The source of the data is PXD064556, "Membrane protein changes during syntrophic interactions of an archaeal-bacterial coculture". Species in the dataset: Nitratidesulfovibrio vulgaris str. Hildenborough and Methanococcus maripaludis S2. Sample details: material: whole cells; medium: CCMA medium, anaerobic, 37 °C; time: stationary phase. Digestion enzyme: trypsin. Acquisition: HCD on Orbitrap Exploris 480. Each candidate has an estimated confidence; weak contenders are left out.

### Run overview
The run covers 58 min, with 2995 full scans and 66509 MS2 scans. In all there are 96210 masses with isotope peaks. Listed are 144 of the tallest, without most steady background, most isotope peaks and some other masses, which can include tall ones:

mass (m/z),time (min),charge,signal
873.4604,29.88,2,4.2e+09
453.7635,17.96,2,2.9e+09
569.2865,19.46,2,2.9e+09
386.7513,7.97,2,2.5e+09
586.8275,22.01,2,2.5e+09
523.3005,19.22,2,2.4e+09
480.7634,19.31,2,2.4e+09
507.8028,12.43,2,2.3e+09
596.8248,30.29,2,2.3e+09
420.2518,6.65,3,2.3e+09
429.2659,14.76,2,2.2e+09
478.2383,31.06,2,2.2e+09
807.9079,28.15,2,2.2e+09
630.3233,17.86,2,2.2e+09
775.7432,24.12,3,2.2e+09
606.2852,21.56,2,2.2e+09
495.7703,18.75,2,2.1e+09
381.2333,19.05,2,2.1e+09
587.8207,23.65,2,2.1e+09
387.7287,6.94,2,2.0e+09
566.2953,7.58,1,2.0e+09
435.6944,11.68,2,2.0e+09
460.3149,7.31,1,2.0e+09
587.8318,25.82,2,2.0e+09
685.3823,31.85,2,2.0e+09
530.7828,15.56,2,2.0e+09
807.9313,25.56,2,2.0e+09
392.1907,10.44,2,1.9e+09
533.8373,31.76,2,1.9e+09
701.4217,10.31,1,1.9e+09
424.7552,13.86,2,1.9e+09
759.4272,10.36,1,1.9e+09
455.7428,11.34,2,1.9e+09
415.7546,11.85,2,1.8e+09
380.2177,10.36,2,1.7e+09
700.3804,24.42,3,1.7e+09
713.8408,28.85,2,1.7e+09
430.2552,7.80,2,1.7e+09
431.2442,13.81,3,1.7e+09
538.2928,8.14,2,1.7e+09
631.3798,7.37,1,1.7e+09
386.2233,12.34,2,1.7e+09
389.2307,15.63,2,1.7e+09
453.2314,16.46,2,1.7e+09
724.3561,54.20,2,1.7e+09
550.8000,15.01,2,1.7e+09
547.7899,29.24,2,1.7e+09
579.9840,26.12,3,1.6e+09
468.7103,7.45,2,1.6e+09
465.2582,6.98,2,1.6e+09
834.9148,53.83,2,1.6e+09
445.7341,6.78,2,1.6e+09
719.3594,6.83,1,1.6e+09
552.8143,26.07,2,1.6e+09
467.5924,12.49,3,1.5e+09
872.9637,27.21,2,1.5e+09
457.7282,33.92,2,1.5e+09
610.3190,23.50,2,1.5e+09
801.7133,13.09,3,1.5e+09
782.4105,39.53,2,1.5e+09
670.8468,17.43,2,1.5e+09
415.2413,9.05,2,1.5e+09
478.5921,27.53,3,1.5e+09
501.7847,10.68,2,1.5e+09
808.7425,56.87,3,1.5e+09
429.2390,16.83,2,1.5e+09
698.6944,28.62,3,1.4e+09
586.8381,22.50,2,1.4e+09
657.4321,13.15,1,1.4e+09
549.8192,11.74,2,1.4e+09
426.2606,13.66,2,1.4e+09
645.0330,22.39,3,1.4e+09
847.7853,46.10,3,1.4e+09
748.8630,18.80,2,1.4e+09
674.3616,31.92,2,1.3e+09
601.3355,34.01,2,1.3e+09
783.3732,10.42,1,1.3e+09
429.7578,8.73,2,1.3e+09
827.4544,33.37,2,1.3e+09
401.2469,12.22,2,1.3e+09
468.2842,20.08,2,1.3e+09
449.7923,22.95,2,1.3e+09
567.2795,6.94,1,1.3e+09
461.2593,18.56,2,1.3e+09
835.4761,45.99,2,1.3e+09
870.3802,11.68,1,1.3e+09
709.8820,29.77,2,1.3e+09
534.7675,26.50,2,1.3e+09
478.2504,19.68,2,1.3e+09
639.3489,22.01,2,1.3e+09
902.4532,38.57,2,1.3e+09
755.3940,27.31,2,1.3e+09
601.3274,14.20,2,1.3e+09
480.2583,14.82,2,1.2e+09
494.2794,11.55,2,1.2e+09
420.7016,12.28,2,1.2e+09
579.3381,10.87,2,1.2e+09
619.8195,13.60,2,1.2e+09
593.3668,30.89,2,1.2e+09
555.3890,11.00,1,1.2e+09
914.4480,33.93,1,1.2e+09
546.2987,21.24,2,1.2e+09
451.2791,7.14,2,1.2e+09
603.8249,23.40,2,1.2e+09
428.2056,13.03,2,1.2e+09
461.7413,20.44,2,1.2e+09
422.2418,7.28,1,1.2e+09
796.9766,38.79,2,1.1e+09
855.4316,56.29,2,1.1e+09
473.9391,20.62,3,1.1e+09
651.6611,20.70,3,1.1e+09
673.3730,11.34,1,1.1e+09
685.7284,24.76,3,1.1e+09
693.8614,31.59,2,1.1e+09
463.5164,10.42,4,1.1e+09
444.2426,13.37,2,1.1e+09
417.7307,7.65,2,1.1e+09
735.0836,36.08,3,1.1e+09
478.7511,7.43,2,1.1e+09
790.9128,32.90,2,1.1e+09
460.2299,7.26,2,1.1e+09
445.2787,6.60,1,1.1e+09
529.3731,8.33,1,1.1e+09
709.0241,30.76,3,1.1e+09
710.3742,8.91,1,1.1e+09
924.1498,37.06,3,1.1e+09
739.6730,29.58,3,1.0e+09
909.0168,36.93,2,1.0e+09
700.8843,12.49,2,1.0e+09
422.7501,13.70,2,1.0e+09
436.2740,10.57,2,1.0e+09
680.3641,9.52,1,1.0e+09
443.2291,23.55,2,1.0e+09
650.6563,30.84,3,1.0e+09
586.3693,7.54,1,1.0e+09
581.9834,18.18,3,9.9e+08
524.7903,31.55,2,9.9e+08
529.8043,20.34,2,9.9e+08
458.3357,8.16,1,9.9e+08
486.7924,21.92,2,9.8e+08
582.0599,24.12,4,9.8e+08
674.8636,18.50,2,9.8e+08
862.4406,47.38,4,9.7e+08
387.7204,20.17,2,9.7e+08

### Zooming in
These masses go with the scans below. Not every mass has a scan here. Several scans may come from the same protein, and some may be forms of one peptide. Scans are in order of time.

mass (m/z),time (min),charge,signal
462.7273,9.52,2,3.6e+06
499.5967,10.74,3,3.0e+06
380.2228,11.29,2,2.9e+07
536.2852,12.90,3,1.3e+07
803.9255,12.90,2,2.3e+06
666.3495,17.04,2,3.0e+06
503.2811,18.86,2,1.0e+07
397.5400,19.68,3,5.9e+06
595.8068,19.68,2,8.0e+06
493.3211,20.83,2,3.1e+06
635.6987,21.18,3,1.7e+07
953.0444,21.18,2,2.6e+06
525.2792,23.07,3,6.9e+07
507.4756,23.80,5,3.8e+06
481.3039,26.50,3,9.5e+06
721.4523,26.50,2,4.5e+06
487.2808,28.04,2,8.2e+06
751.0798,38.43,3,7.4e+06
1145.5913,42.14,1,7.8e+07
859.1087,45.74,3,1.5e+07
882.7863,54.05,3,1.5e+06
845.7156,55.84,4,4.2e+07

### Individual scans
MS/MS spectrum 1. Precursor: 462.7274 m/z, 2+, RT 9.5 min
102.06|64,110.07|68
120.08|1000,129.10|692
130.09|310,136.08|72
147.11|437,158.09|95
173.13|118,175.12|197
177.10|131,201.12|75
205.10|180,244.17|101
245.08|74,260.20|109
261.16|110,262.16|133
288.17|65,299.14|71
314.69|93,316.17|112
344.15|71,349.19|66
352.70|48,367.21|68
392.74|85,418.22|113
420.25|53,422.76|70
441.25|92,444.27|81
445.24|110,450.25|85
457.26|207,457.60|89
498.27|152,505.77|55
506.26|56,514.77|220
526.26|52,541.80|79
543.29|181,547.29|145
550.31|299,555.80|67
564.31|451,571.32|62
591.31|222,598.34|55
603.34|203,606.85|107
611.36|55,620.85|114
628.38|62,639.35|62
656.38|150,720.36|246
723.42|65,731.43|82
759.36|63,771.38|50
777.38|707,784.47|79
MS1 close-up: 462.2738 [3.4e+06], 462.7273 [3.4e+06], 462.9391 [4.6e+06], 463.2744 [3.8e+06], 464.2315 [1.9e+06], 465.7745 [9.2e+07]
Assignment: FGEGNSSVK, probability 99%
Peak identities:
imm(E)	102.06
imm(F)	120.08
y(1)-H2O	129.10
y(1)-NH3	130.09
y(1)	147.11
a(2)	177.10
b(2)	205.10
y(4)	420.25
y(6)	591.31
y(7)	720.36
y(8)	777.38
Probable co-eluting peptide: KREELKDEVIK (3+, m/z 462.94): y(2) 260.20, b(4) 543.29, y(5) 603.34, b(5) 656.38, y(6) 731.43, b(6) 784.47

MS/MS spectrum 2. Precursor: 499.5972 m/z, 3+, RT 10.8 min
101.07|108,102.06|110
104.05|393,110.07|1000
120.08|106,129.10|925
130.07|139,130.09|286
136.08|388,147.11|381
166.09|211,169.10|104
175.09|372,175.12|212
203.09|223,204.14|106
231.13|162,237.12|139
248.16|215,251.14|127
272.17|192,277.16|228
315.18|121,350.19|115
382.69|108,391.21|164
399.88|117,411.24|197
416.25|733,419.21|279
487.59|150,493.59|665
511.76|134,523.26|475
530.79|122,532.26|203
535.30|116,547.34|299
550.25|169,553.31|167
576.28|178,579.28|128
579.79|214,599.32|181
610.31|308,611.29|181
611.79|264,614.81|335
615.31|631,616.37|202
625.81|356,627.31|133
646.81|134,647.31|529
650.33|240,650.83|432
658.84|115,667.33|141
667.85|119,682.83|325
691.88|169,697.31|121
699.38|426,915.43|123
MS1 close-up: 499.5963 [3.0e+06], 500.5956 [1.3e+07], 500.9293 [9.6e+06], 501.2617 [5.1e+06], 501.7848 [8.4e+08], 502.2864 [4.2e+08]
Assignment: EGIHMFTKHPATK, probability 99%
Peak identities:
a(1)	102.06
imm(M)	104.05
imm(H)	110.07
imm(F)	120.08
y(1)-H2O	129.10
y(1)-NH3	130.09
y(1)	147.11
y(2)	248.16
y(5)^2	277.16
y(4)	416.25
b(4)-H2O	419.21
precursor-H2O^3	493.59
y(9)^2	530.79
b(9)-H2O^2	532.26
y(5)-H2O	535.30
b(5)-H2O	550.25
y(5)	553.31
y(10)^2	599.32
b(12)-NH3^2	667.33
b(6)-H2O	697.31

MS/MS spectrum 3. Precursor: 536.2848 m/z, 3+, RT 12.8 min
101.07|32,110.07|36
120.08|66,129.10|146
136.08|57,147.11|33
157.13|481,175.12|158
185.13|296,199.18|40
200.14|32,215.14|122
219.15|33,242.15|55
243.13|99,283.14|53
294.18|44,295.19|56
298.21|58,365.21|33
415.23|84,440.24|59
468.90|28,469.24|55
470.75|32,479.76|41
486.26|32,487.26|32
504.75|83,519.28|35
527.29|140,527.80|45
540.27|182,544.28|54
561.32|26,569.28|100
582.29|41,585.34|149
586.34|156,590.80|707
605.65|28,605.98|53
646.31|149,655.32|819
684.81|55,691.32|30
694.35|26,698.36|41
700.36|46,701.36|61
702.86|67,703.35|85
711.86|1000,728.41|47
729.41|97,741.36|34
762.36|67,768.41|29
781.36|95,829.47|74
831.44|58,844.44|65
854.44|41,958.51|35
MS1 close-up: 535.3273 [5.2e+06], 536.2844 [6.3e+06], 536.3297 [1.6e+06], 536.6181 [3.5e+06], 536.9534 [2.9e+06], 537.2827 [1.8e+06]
Assignment: ALLETAARPDEAGHR, probability 99%
Peak identities:
imm(H)	110.07
a(2)	157.13
y(1)	175.12
b(2)	185.13
internal LE-CO	215.14
internal LE	243.13
b(3)	298.21
y(4)	440.24
y(8)^2	469.24
y(9)^2	504.75
y(10)^2	540.27
y(5)	569.28
y(11)-NH3^2	582.29
y(11)^2	590.80
y(12)-H2O^2	646.31
y(12)^2	655.32
y(13)-H2O^2	702.86
y(13)-NH3^2	703.35
y(13)^2	711.86
y(14)^2	768.41
y(7)	781.36

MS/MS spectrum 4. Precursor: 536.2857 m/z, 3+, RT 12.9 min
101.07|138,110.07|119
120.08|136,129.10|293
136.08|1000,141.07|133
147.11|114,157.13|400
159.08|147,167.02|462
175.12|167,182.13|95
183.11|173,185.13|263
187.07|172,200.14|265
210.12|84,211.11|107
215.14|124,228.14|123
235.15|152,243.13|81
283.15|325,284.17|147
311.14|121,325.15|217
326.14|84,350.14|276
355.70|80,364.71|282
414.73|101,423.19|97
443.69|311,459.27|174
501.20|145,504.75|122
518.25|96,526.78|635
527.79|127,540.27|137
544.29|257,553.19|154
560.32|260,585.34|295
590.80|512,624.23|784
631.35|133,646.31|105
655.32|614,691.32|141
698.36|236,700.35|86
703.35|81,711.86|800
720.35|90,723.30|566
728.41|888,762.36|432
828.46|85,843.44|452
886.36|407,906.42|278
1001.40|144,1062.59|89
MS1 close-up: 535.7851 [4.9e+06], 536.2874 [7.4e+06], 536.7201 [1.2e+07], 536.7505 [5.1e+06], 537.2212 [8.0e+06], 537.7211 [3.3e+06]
The same precursor as scan 3 and at about the same time. Recurring here: that scan's b(2), y(1), y(9)^2, y(10)^2, y(11)^2, y(12)^2 and y(13)^2.
Assignment: ALLETAARPDEAGHR, probability 90%
Peak identities:
imm(H)	110.07
a(2)	157.13
y(1)	175.12
b(2)	185.13
y(9)^2	504.75
y(10)^2	540.27
y(11)^2	590.80
y(12)-H2O^2	646.31
y(12)^2	655.32
y(13)-NH3^2	703.35
y(13)^2	711.86
Probable co-eluting peptide: QVDPATGNLR (2+, m/z 535.79): b(2) 228.14, y(4) 459.27, y(5) 560.32, y(6) 631.35, y(7) 728.41, y(8) 843.44

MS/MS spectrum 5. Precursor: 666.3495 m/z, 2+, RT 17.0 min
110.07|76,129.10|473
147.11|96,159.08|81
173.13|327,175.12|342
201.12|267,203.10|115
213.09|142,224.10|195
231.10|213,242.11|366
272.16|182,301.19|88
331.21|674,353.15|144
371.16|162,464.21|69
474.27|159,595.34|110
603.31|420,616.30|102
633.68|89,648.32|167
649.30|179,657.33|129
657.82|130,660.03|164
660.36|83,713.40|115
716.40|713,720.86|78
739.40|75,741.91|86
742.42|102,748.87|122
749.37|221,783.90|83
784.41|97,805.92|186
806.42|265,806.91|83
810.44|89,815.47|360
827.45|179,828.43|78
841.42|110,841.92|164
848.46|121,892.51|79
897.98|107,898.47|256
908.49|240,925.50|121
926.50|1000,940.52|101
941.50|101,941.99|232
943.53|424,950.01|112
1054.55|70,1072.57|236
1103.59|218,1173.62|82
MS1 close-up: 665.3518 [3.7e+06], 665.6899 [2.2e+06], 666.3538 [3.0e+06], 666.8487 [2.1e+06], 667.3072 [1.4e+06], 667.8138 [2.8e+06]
Assignment: GTTEQVIEEVAR, probability 75%; or something else, probability 25%
Peak identities:
b(2)	159.08
y(1)	175.12
b(3)-H2O	242.11
b(4)-H2O	371.16
y(4)	474.27
y(5)	603.31
b(6)	616.30
y(6)	716.40
y(7)	815.47
y(8)-NH3	926.50
y(8)	943.53
y(9)-H2O	1054.55
y(9)	1072.57
y(10)	1173.62

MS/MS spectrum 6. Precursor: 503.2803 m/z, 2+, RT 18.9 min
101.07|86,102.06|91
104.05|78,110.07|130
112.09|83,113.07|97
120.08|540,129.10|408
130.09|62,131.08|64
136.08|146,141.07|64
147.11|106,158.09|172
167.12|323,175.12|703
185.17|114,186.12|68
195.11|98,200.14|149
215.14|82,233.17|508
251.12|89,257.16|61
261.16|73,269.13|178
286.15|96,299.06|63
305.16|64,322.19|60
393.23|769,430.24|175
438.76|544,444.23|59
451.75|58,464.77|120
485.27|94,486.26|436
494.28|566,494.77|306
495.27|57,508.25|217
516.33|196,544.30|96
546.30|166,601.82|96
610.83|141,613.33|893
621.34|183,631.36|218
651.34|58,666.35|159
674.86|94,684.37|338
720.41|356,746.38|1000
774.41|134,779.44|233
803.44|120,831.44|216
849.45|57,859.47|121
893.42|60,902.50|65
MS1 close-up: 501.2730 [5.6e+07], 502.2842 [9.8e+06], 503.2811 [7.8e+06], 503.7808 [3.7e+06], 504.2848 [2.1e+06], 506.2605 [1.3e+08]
Assignment: ERVIDAFR, probability 99%
Peak identities:
a(1)	102.06
imm(R-NH3)	112.09
imm(F)	120.08
y(1)-NH3	158.09
y(1)	175.12
b(2)-NH3	269.13
b(2)	286.15
y(2)-NH3	305.16
y(2)	322.19
y(3)	393.23
y(7)-NH3^2	430.24
y(7)^2	438.76
precursor-H2O^2	494.28
precursor-NH3^2	494.77
y(4)	508.25
b(5)	613.33
y(5)	621.34
b(6)	684.37
y(6)	720.41
a(7)	803.44
b(7)	831.44

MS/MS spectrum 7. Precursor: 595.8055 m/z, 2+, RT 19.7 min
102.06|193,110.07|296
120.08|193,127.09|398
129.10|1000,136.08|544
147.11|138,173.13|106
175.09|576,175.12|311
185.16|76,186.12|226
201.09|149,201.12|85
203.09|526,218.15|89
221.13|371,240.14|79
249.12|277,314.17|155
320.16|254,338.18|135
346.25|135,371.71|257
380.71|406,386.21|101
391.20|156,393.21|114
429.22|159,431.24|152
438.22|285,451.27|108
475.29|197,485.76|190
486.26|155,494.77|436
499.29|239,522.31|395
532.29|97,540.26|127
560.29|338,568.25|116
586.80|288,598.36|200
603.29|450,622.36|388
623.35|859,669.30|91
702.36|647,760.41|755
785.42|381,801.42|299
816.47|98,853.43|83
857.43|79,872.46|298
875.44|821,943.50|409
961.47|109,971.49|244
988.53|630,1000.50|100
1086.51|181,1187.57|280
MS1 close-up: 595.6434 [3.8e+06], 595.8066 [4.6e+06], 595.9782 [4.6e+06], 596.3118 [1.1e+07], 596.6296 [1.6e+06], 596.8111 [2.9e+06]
Assignment: AMLDHTALYR, probability 99%
Peak identities:
imm(H)	110.07
imm(Y)	136.08
a(2)	175.09
y(1)	175.12
b(2)	203.09
y(2)	338.18
y(6)-H2O^2	371.71
y(6)^2	380.71
y(7)-H2O^2	429.22
y(7)^2	438.22
y(3)	451.27
y(8)-H2O^2	485.76
y(8)-NH3^2	486.26
y(8)^2	494.77
y(4)	522.31
a(5)	540.26
y(9)^2	560.29
b(5)	568.25
precursor-H2O^2	586.80
y(5)	623.35
b(6)	669.30
y(6)	760.41
b(8)	853.43
y(7)-H2O	857.43
y(7)	875.44
y(8)-NH3	971.49
y(8)	988.53
Probable co-eluting peptide: GKAEIVTDGEYFEKAK (3+, m/z 595.64): y(1) 147.11, b(2) 186.12, y(2) 218.15, y(3) 346.25, b(4) 386.21, y(4) 475.29, b(5) 499.29, b(6) 598.36, y(5) 622.36, y(6) 785.42, b(10) 1000.50, y(9) 1086.51, y(10) 1187.57

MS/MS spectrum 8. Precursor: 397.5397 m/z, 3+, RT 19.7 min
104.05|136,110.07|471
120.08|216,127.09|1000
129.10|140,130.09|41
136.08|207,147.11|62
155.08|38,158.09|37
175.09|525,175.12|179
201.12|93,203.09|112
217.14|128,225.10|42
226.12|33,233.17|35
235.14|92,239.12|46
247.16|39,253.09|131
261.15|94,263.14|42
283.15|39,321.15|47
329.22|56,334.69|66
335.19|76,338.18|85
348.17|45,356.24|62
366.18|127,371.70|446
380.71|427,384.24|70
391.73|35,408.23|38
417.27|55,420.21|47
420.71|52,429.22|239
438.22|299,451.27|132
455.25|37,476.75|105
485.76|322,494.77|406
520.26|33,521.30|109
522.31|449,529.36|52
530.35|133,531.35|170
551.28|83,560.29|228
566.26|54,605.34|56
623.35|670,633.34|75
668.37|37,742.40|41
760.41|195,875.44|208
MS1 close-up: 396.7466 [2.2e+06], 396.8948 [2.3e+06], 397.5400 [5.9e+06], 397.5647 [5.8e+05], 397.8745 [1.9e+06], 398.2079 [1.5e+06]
Same neutral mass as scan 7, at another charge and at about the same time. Shared peaks include scan 7's y(4), y(5), y(6), y(6)^2, y(7), y(7)^2, y(8)^2 and y(9)^2.
Assignment: AMLDHTALYR, probability 99%
Peak identities:
imm(M)	104.05
imm(H)	110.07
imm(Y)	136.08
y(1)-NH3	158.09
a(2)	175.09
y(1)	175.12
b(2)	203.09
internal DH-CO	225.10
internal HT	239.12
internal DH	253.09
y(2)-NH3	321.15
y(2)	338.18
internal LDH	366.18
y(6)-H2O^2	371.70
y(6)^2	380.71
y(7)-H2O^2	429.22
y(7)^2	438.22
y(3)	451.27
y(8)-H2O^2	485.76
y(8)^2	494.77
y(4)	522.31
y(9)-H2O^2	551.28
y(9)^2	560.29
y(5)-H2O	605.34
y(5)	623.35
y(6)-H2O	742.40
y(6)	760.41
y(7)	875.44

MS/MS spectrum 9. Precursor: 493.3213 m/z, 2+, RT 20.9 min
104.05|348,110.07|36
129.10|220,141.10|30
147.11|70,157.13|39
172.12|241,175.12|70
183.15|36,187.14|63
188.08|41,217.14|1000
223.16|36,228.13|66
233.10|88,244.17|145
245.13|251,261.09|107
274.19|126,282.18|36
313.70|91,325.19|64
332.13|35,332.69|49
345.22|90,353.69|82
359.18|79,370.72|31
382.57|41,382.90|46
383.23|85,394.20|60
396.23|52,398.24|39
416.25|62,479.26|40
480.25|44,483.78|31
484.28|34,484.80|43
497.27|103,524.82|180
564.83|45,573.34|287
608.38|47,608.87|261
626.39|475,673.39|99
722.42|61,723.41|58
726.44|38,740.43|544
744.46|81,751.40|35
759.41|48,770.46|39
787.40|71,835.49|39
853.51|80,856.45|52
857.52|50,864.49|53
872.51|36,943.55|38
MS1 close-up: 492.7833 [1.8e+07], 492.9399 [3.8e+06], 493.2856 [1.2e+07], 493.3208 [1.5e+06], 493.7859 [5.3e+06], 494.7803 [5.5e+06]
Assignment: KIEEILLK, probability 90%
Peak identities:
y(1)-H2O	129.10
y(1)	147.11
precursor-NH3^2	484.80
b(6)	726.44
y(6)	744.46
Probable co-eluting peptide: MINPIATPK (2+, m/z 492.78): y(2) 244.17, b(2) 245.13, y(3) 345.22, b(3) 359.18, y(4) 416.25, y(6) 626.39, y(7) 740.43, y(8) 853.51

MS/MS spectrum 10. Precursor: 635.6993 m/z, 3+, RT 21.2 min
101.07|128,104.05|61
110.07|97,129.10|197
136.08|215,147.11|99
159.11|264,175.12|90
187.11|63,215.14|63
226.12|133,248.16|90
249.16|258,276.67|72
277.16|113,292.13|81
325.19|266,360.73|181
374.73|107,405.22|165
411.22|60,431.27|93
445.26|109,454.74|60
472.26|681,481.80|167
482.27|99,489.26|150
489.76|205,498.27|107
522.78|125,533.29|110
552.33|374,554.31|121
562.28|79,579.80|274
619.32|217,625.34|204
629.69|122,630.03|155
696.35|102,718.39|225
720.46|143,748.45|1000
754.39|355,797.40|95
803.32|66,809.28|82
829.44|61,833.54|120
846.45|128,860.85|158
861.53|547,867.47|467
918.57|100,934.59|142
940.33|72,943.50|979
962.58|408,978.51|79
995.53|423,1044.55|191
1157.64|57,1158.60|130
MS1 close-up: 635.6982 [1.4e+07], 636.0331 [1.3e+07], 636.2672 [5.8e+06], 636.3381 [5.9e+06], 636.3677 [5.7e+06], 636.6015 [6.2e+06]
Assignment: RPQLGPVLTPQVHAYTK, probability 99%
Peak identities:
imm(Q)	101.07
imm(H)	110.07
y(1)-H2O	129.10
imm(Y)	136.08
y(1)	147.11
internal LT	215.14
internal PQ	226.12
y(2)	248.16
b(5)^2	276.67
b(6)^2	325.19
b(7)^2	374.73
y(3)	411.22
b(8)^2	431.27
y(8)^2	472.26
b(9)^2	481.80
y(9)^2	522.78
internal PQVHA	533.29
b(5)	552.33
y(5)	619.32
precursor-H2O^3	629.69
precursor-NH3^3	630.03
internal PQVHAY	696.35
y(6)	718.39
a(7)	720.46
b(7)	748.45
a(8)	833.54
y(7)	846.45
b(8)	861.53
a(9)	934.59
y(8)	943.50
b(9)	962.58
y(9)	1044.55
y(10)	1157.64
Probable co-eluting peptide: IYQLEAHLER (2+, m/z 636.34): y(1) 175.12, b(2) 277.16, b(3) 405.22, y(4) 554.31, y(5) 625.34, y(6) 754.39, y(7) 867.47, y(8) 995.53, y(9) 1158.60

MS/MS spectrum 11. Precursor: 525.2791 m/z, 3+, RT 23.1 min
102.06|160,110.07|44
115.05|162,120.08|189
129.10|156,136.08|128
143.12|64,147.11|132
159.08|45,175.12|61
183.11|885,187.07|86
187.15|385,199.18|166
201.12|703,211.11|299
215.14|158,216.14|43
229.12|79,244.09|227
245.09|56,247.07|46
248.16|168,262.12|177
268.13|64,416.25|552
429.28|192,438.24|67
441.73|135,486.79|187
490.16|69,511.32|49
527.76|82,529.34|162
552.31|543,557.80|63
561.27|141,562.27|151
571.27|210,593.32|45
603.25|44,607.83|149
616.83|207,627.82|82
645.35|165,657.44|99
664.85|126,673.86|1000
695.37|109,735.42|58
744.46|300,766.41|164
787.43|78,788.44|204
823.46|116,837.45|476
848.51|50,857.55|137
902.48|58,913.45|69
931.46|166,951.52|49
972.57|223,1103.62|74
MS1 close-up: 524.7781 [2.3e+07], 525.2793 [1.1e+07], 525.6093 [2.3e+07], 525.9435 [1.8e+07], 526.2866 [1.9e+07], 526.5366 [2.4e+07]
Assignment: unknown

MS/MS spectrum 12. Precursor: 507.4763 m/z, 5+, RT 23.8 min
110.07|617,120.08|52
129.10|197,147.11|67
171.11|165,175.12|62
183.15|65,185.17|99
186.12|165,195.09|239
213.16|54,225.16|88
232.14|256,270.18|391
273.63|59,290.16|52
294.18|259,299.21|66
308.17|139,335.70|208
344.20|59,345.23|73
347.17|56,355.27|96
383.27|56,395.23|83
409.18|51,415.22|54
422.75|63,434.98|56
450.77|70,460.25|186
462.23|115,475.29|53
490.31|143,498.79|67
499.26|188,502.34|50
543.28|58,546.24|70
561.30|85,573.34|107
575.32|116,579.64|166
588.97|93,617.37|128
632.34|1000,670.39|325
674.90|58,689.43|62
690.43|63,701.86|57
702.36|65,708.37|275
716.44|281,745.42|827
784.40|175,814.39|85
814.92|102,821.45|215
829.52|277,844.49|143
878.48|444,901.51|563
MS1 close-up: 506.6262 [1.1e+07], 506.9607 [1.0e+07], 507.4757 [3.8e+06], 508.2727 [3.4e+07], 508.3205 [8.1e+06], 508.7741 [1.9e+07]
Assignment: HGVDHVLAIHWHPQHVPLDVAR, probability 99%
Peak identities:
imm(H)	110.07
y(1)	175.12
b(2)	195.09
b(5)^2	273.63
y(6)^2	335.70
y(3)	345.23
b(4)	409.18
b(8)^2	415.22
y(4)	460.25
b(14)^3	543.28
b(5)	546.24
y(5)	573.34
b(15)^3	588.97
y(6)	670.39
b(12)^2	701.86
b(12)^2 iso1	702.36
Probable co-eluting peptide: IGVLGLNGSGK (2+, m/z 507.80): y(1) 147.11, b(2) 171.11, b(3) 270.18, b(4) 383.27, y(5) 462.23, y(6) 575.32, y(7) 632.34, y(8) 745.42, y(9) 844.49, y(10) 901.51

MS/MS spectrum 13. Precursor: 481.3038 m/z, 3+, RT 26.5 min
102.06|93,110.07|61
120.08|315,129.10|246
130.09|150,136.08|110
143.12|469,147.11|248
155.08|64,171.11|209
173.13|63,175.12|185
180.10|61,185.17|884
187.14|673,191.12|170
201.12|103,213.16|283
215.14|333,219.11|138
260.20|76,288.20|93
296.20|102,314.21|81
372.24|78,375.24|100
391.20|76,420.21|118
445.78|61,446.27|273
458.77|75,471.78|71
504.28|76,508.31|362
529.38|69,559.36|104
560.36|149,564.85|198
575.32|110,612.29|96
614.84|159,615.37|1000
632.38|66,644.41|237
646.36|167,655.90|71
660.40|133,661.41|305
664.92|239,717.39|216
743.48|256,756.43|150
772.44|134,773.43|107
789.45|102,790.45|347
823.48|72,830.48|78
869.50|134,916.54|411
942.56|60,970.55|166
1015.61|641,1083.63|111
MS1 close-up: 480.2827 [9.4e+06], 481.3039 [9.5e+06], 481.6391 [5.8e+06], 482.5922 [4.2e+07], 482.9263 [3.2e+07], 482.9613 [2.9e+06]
Assignment: IVTIVGARPQFIK, probability 99%
Peak identities:
imm(F)	120.08
y(1)-H2O	129.10
y(1)-NH3	130.09
y(1)	147.11
a(2)	185.17
b(2)	213.16
y(2)	260.20
b(3)-H2O	296.20
b(3)	314.21
b(9)-NH3^2	445.78
y(8)^2	458.77
y(9)^2	508.31
y(10)^2	564.85
y(11)^2	615.37
y(5)	632.38
y(12)-H2O^2	655.90
y(8)	916.54
y(9)	1015.61
Probable co-eluting peptide: GLETLASIR (2+, m/z 480.28): b(2) 171.11, y(1) 175.12, y(2) 288.20, y(3) 375.24, y(4) 446.27, y(6) 660.40, y(7) 789.45

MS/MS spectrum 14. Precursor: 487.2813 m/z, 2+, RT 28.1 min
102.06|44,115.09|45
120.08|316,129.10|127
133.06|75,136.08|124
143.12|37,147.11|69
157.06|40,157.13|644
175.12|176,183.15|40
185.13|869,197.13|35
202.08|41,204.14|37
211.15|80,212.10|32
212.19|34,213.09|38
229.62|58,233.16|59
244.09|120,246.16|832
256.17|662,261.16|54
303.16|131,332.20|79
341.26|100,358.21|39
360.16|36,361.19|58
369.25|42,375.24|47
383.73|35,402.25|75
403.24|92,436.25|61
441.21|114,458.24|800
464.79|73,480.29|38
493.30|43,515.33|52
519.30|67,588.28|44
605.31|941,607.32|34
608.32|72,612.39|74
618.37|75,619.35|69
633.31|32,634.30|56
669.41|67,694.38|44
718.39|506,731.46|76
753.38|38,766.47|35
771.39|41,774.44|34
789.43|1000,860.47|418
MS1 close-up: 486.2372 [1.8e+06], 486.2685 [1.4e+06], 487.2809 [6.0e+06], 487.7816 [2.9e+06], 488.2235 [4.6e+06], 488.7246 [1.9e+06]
Assignment: LAALFPDAR, probability 99%
Peak identities:
imm(F)	120.08
a(2)	157.13
y(1)	175.12
b(2)	185.13
internal PD	213.09
y(4)^2	229.62
internal LF-CO	233.16
y(2)	246.16
b(3)	256.17
internal LF	261.16
y(5)^2	303.16
internal ALF	332.20
a(4)	341.26
internal LFP	358.21
internal FPD	360.16
y(3)	361.19
b(4)	369.25
internal AALF	403.24
y(4)-NH3	441.21
y(4)	458.24
y(5)-NH3	588.28
y(5)	605.31
y(6)	718.39
y(7)	789.43
y(8)	860.47

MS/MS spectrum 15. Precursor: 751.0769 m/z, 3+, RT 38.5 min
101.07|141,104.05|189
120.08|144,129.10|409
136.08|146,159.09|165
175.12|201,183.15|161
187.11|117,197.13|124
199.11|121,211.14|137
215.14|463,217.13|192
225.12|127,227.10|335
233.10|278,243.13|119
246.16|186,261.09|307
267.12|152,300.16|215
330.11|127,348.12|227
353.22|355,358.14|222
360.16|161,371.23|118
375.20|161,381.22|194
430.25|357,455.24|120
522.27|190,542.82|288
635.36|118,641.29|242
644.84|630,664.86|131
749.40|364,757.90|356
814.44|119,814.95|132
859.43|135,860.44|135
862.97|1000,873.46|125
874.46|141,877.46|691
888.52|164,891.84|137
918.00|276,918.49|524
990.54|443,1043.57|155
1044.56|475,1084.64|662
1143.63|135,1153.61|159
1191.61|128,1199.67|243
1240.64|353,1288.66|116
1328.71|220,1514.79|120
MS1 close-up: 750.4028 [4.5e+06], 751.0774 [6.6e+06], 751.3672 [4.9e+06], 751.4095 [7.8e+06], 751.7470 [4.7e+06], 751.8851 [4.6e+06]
Assignment: EIGVQPLWEDPVTLKELER, probability 99%
Peak identities:
imm(Q)	101.07
imm(W)	159.09
y(1)	175.12
a(2)	215.14
b(2)-H2O	225.12
b(2)	243.13
b(3)	300.16
internal LKE-H2O	353.22
internal LKE	371.23
b(4)-H2O	381.22
y(9)^2	542.82
internal PLWED	641.29
y(11)^2	664.86
y(12)^2	757.90
y(13)^2	814.44
y(13)^2 iso1	814.95
y(14)^2	862.97
y(7)	888.52
b(16)^2	918.00
y(15)-NH3^2	918.49
y(9)	1084.64
y(10)	1199.67
y(11)	1328.71
y(12)	1514.79

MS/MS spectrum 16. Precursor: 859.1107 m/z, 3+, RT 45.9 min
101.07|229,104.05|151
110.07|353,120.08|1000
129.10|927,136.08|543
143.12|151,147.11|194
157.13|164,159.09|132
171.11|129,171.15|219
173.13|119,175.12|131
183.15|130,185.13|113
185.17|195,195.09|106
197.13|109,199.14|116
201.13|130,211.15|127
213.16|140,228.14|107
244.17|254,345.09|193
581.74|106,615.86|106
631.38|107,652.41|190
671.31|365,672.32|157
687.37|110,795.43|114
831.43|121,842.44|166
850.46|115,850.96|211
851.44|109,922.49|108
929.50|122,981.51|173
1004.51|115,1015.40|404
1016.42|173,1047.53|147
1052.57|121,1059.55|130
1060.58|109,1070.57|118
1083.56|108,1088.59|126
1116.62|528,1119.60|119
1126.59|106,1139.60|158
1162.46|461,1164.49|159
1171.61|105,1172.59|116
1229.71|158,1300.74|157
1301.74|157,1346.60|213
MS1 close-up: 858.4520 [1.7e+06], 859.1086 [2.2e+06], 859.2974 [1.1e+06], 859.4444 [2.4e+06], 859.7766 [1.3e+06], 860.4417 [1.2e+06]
Assignment: none found

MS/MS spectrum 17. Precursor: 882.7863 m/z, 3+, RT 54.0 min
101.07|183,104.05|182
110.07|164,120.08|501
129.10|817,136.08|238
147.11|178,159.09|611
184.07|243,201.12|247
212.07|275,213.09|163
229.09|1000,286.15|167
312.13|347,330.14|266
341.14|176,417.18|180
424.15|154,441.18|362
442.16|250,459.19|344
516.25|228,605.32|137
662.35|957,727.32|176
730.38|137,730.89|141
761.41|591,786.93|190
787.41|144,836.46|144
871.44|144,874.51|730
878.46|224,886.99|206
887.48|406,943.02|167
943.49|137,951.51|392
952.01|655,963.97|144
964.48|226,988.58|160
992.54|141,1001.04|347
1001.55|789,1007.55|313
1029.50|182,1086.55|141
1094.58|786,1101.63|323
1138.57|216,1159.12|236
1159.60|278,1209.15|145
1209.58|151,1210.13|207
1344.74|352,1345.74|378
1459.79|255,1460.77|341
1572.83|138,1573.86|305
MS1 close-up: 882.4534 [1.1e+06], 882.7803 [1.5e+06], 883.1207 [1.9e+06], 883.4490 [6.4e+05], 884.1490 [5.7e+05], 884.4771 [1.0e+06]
Assignment: NNTEWVETVLDGWNILVGSNKEK at M+1, probability 90%
Peak identities:
y(1)-H2O	129.10
y(1)	147.11
imm(W)	159.09
internal TV	201.12
b(2)-NH3	212.07
b(2)	229.09
internal WV	286.15
b(3)-H2O	312.13
b(3)	330.14
internal TEW	417.18
b(4)-H2O	441.18
b(4)-NH3	442.16
b(4)	459.19
internal TEWV	516.25
y(5)	605.32
y(6)	662.35
b(6)-NH3	727.32
y(13)^2	730.38
y(13)^2 iso1	730.89
y(7)	761.41
y(14)^2	786.93
y(15)^2	836.46
y(8)	874.51
y(16)-NH3^2	878.46
y(16)^2	886.99
y(17)^2	951.51
y(17)^2 iso1	952.01
y(18)-NH3^2	992.54
y(18)^2	1001.04
y(18)^2 iso1	1001.55
y(10)	1101.63
y(12)	1344.74
y(12) iso1	1345.74
y(14)	1572.83

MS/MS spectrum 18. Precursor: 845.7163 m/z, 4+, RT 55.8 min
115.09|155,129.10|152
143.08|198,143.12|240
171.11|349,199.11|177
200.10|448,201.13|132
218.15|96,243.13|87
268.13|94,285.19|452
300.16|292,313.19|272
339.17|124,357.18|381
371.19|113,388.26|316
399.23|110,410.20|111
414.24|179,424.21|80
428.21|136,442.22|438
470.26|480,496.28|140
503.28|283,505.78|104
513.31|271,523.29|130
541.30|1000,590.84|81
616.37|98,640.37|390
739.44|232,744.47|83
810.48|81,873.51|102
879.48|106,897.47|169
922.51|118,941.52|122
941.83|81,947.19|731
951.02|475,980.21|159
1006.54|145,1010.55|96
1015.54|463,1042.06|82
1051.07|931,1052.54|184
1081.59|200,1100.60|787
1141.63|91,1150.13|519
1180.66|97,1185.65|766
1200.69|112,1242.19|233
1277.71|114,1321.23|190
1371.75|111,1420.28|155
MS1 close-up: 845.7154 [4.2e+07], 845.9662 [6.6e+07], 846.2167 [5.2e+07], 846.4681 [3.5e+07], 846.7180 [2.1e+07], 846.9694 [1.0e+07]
Assignment: no reliable match

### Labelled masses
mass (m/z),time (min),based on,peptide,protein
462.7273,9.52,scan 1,FGEGNSSVK,MMP0357
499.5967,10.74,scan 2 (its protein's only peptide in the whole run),EGIHMFTKHPATK,FIST N domain protein (Q6LXP4) (rests on one peptide)
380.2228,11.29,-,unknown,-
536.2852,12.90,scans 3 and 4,ALLETAARPDEAGHR,Uncharacterized protein (Q725H7)
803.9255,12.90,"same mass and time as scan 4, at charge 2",ALLETAARPDEAGHR,Uncharacterized protein (Q725H7)
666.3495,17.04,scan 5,GTTEQVIEEVAR (uncertain),-
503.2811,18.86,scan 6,ERVIDAFR,Uncharacterized protein (Q725H7)
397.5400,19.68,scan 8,AMLDHTALYR,Uncharacterized protein (Q725H7)
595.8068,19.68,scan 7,AMLDHTALYR,Uncharacterized protein (Q725H7)
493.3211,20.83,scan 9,KIEEILLK,MMP0357
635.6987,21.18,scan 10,RPQLGPVLTPQVHAYTK,Uncharacterized protein (Q725H7)
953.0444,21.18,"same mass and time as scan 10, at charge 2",RPQLGPVLTPQVHAYTK,Uncharacterized protein (Q725H7)
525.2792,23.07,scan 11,unknown,-
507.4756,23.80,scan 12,HGVDHVLAIHWHPQHVPLDVAR,Uncharacterized protein (Q725H7)
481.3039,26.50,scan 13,IVTIVGARPQFIK,MMP0357
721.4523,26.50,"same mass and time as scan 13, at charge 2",IVTIVGARPQFIK,MMP0357
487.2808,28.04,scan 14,LAALFPDAR,Uncharacterized protein (Q725H7)
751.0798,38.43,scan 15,EIGVQPLWEDPVTLKELER,Uncharacterized protein (Q725H7)
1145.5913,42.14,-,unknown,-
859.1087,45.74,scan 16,unknown,-
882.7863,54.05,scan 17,NNTEWVETVLDGWNILVGSNKEK at M+1,MMP0357
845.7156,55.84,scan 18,unknown,-

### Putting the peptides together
- Scans 1, 9, 13 and 17: 4 peptides of UDP-N-acetylglucosamine 2-epimerase homolog (MMP0357, Q6M0B4, Methanococcus maripaludis). These scans cover residues 3-15, 76-83, 300-322 and 341-349 of its 357 residues.
- Scans 3, 4, 6, 7, 8, 10, 12, 14 and 15: 7 peptides of Uncharacterized protein (DVU_3219, Q725H7, Nitratidesulfovibrio vulgaris). These scans cover residues 34-55, 58-66, 119-128, 134-148, 204-220, 332-350 and 356-363 of its 368 residues.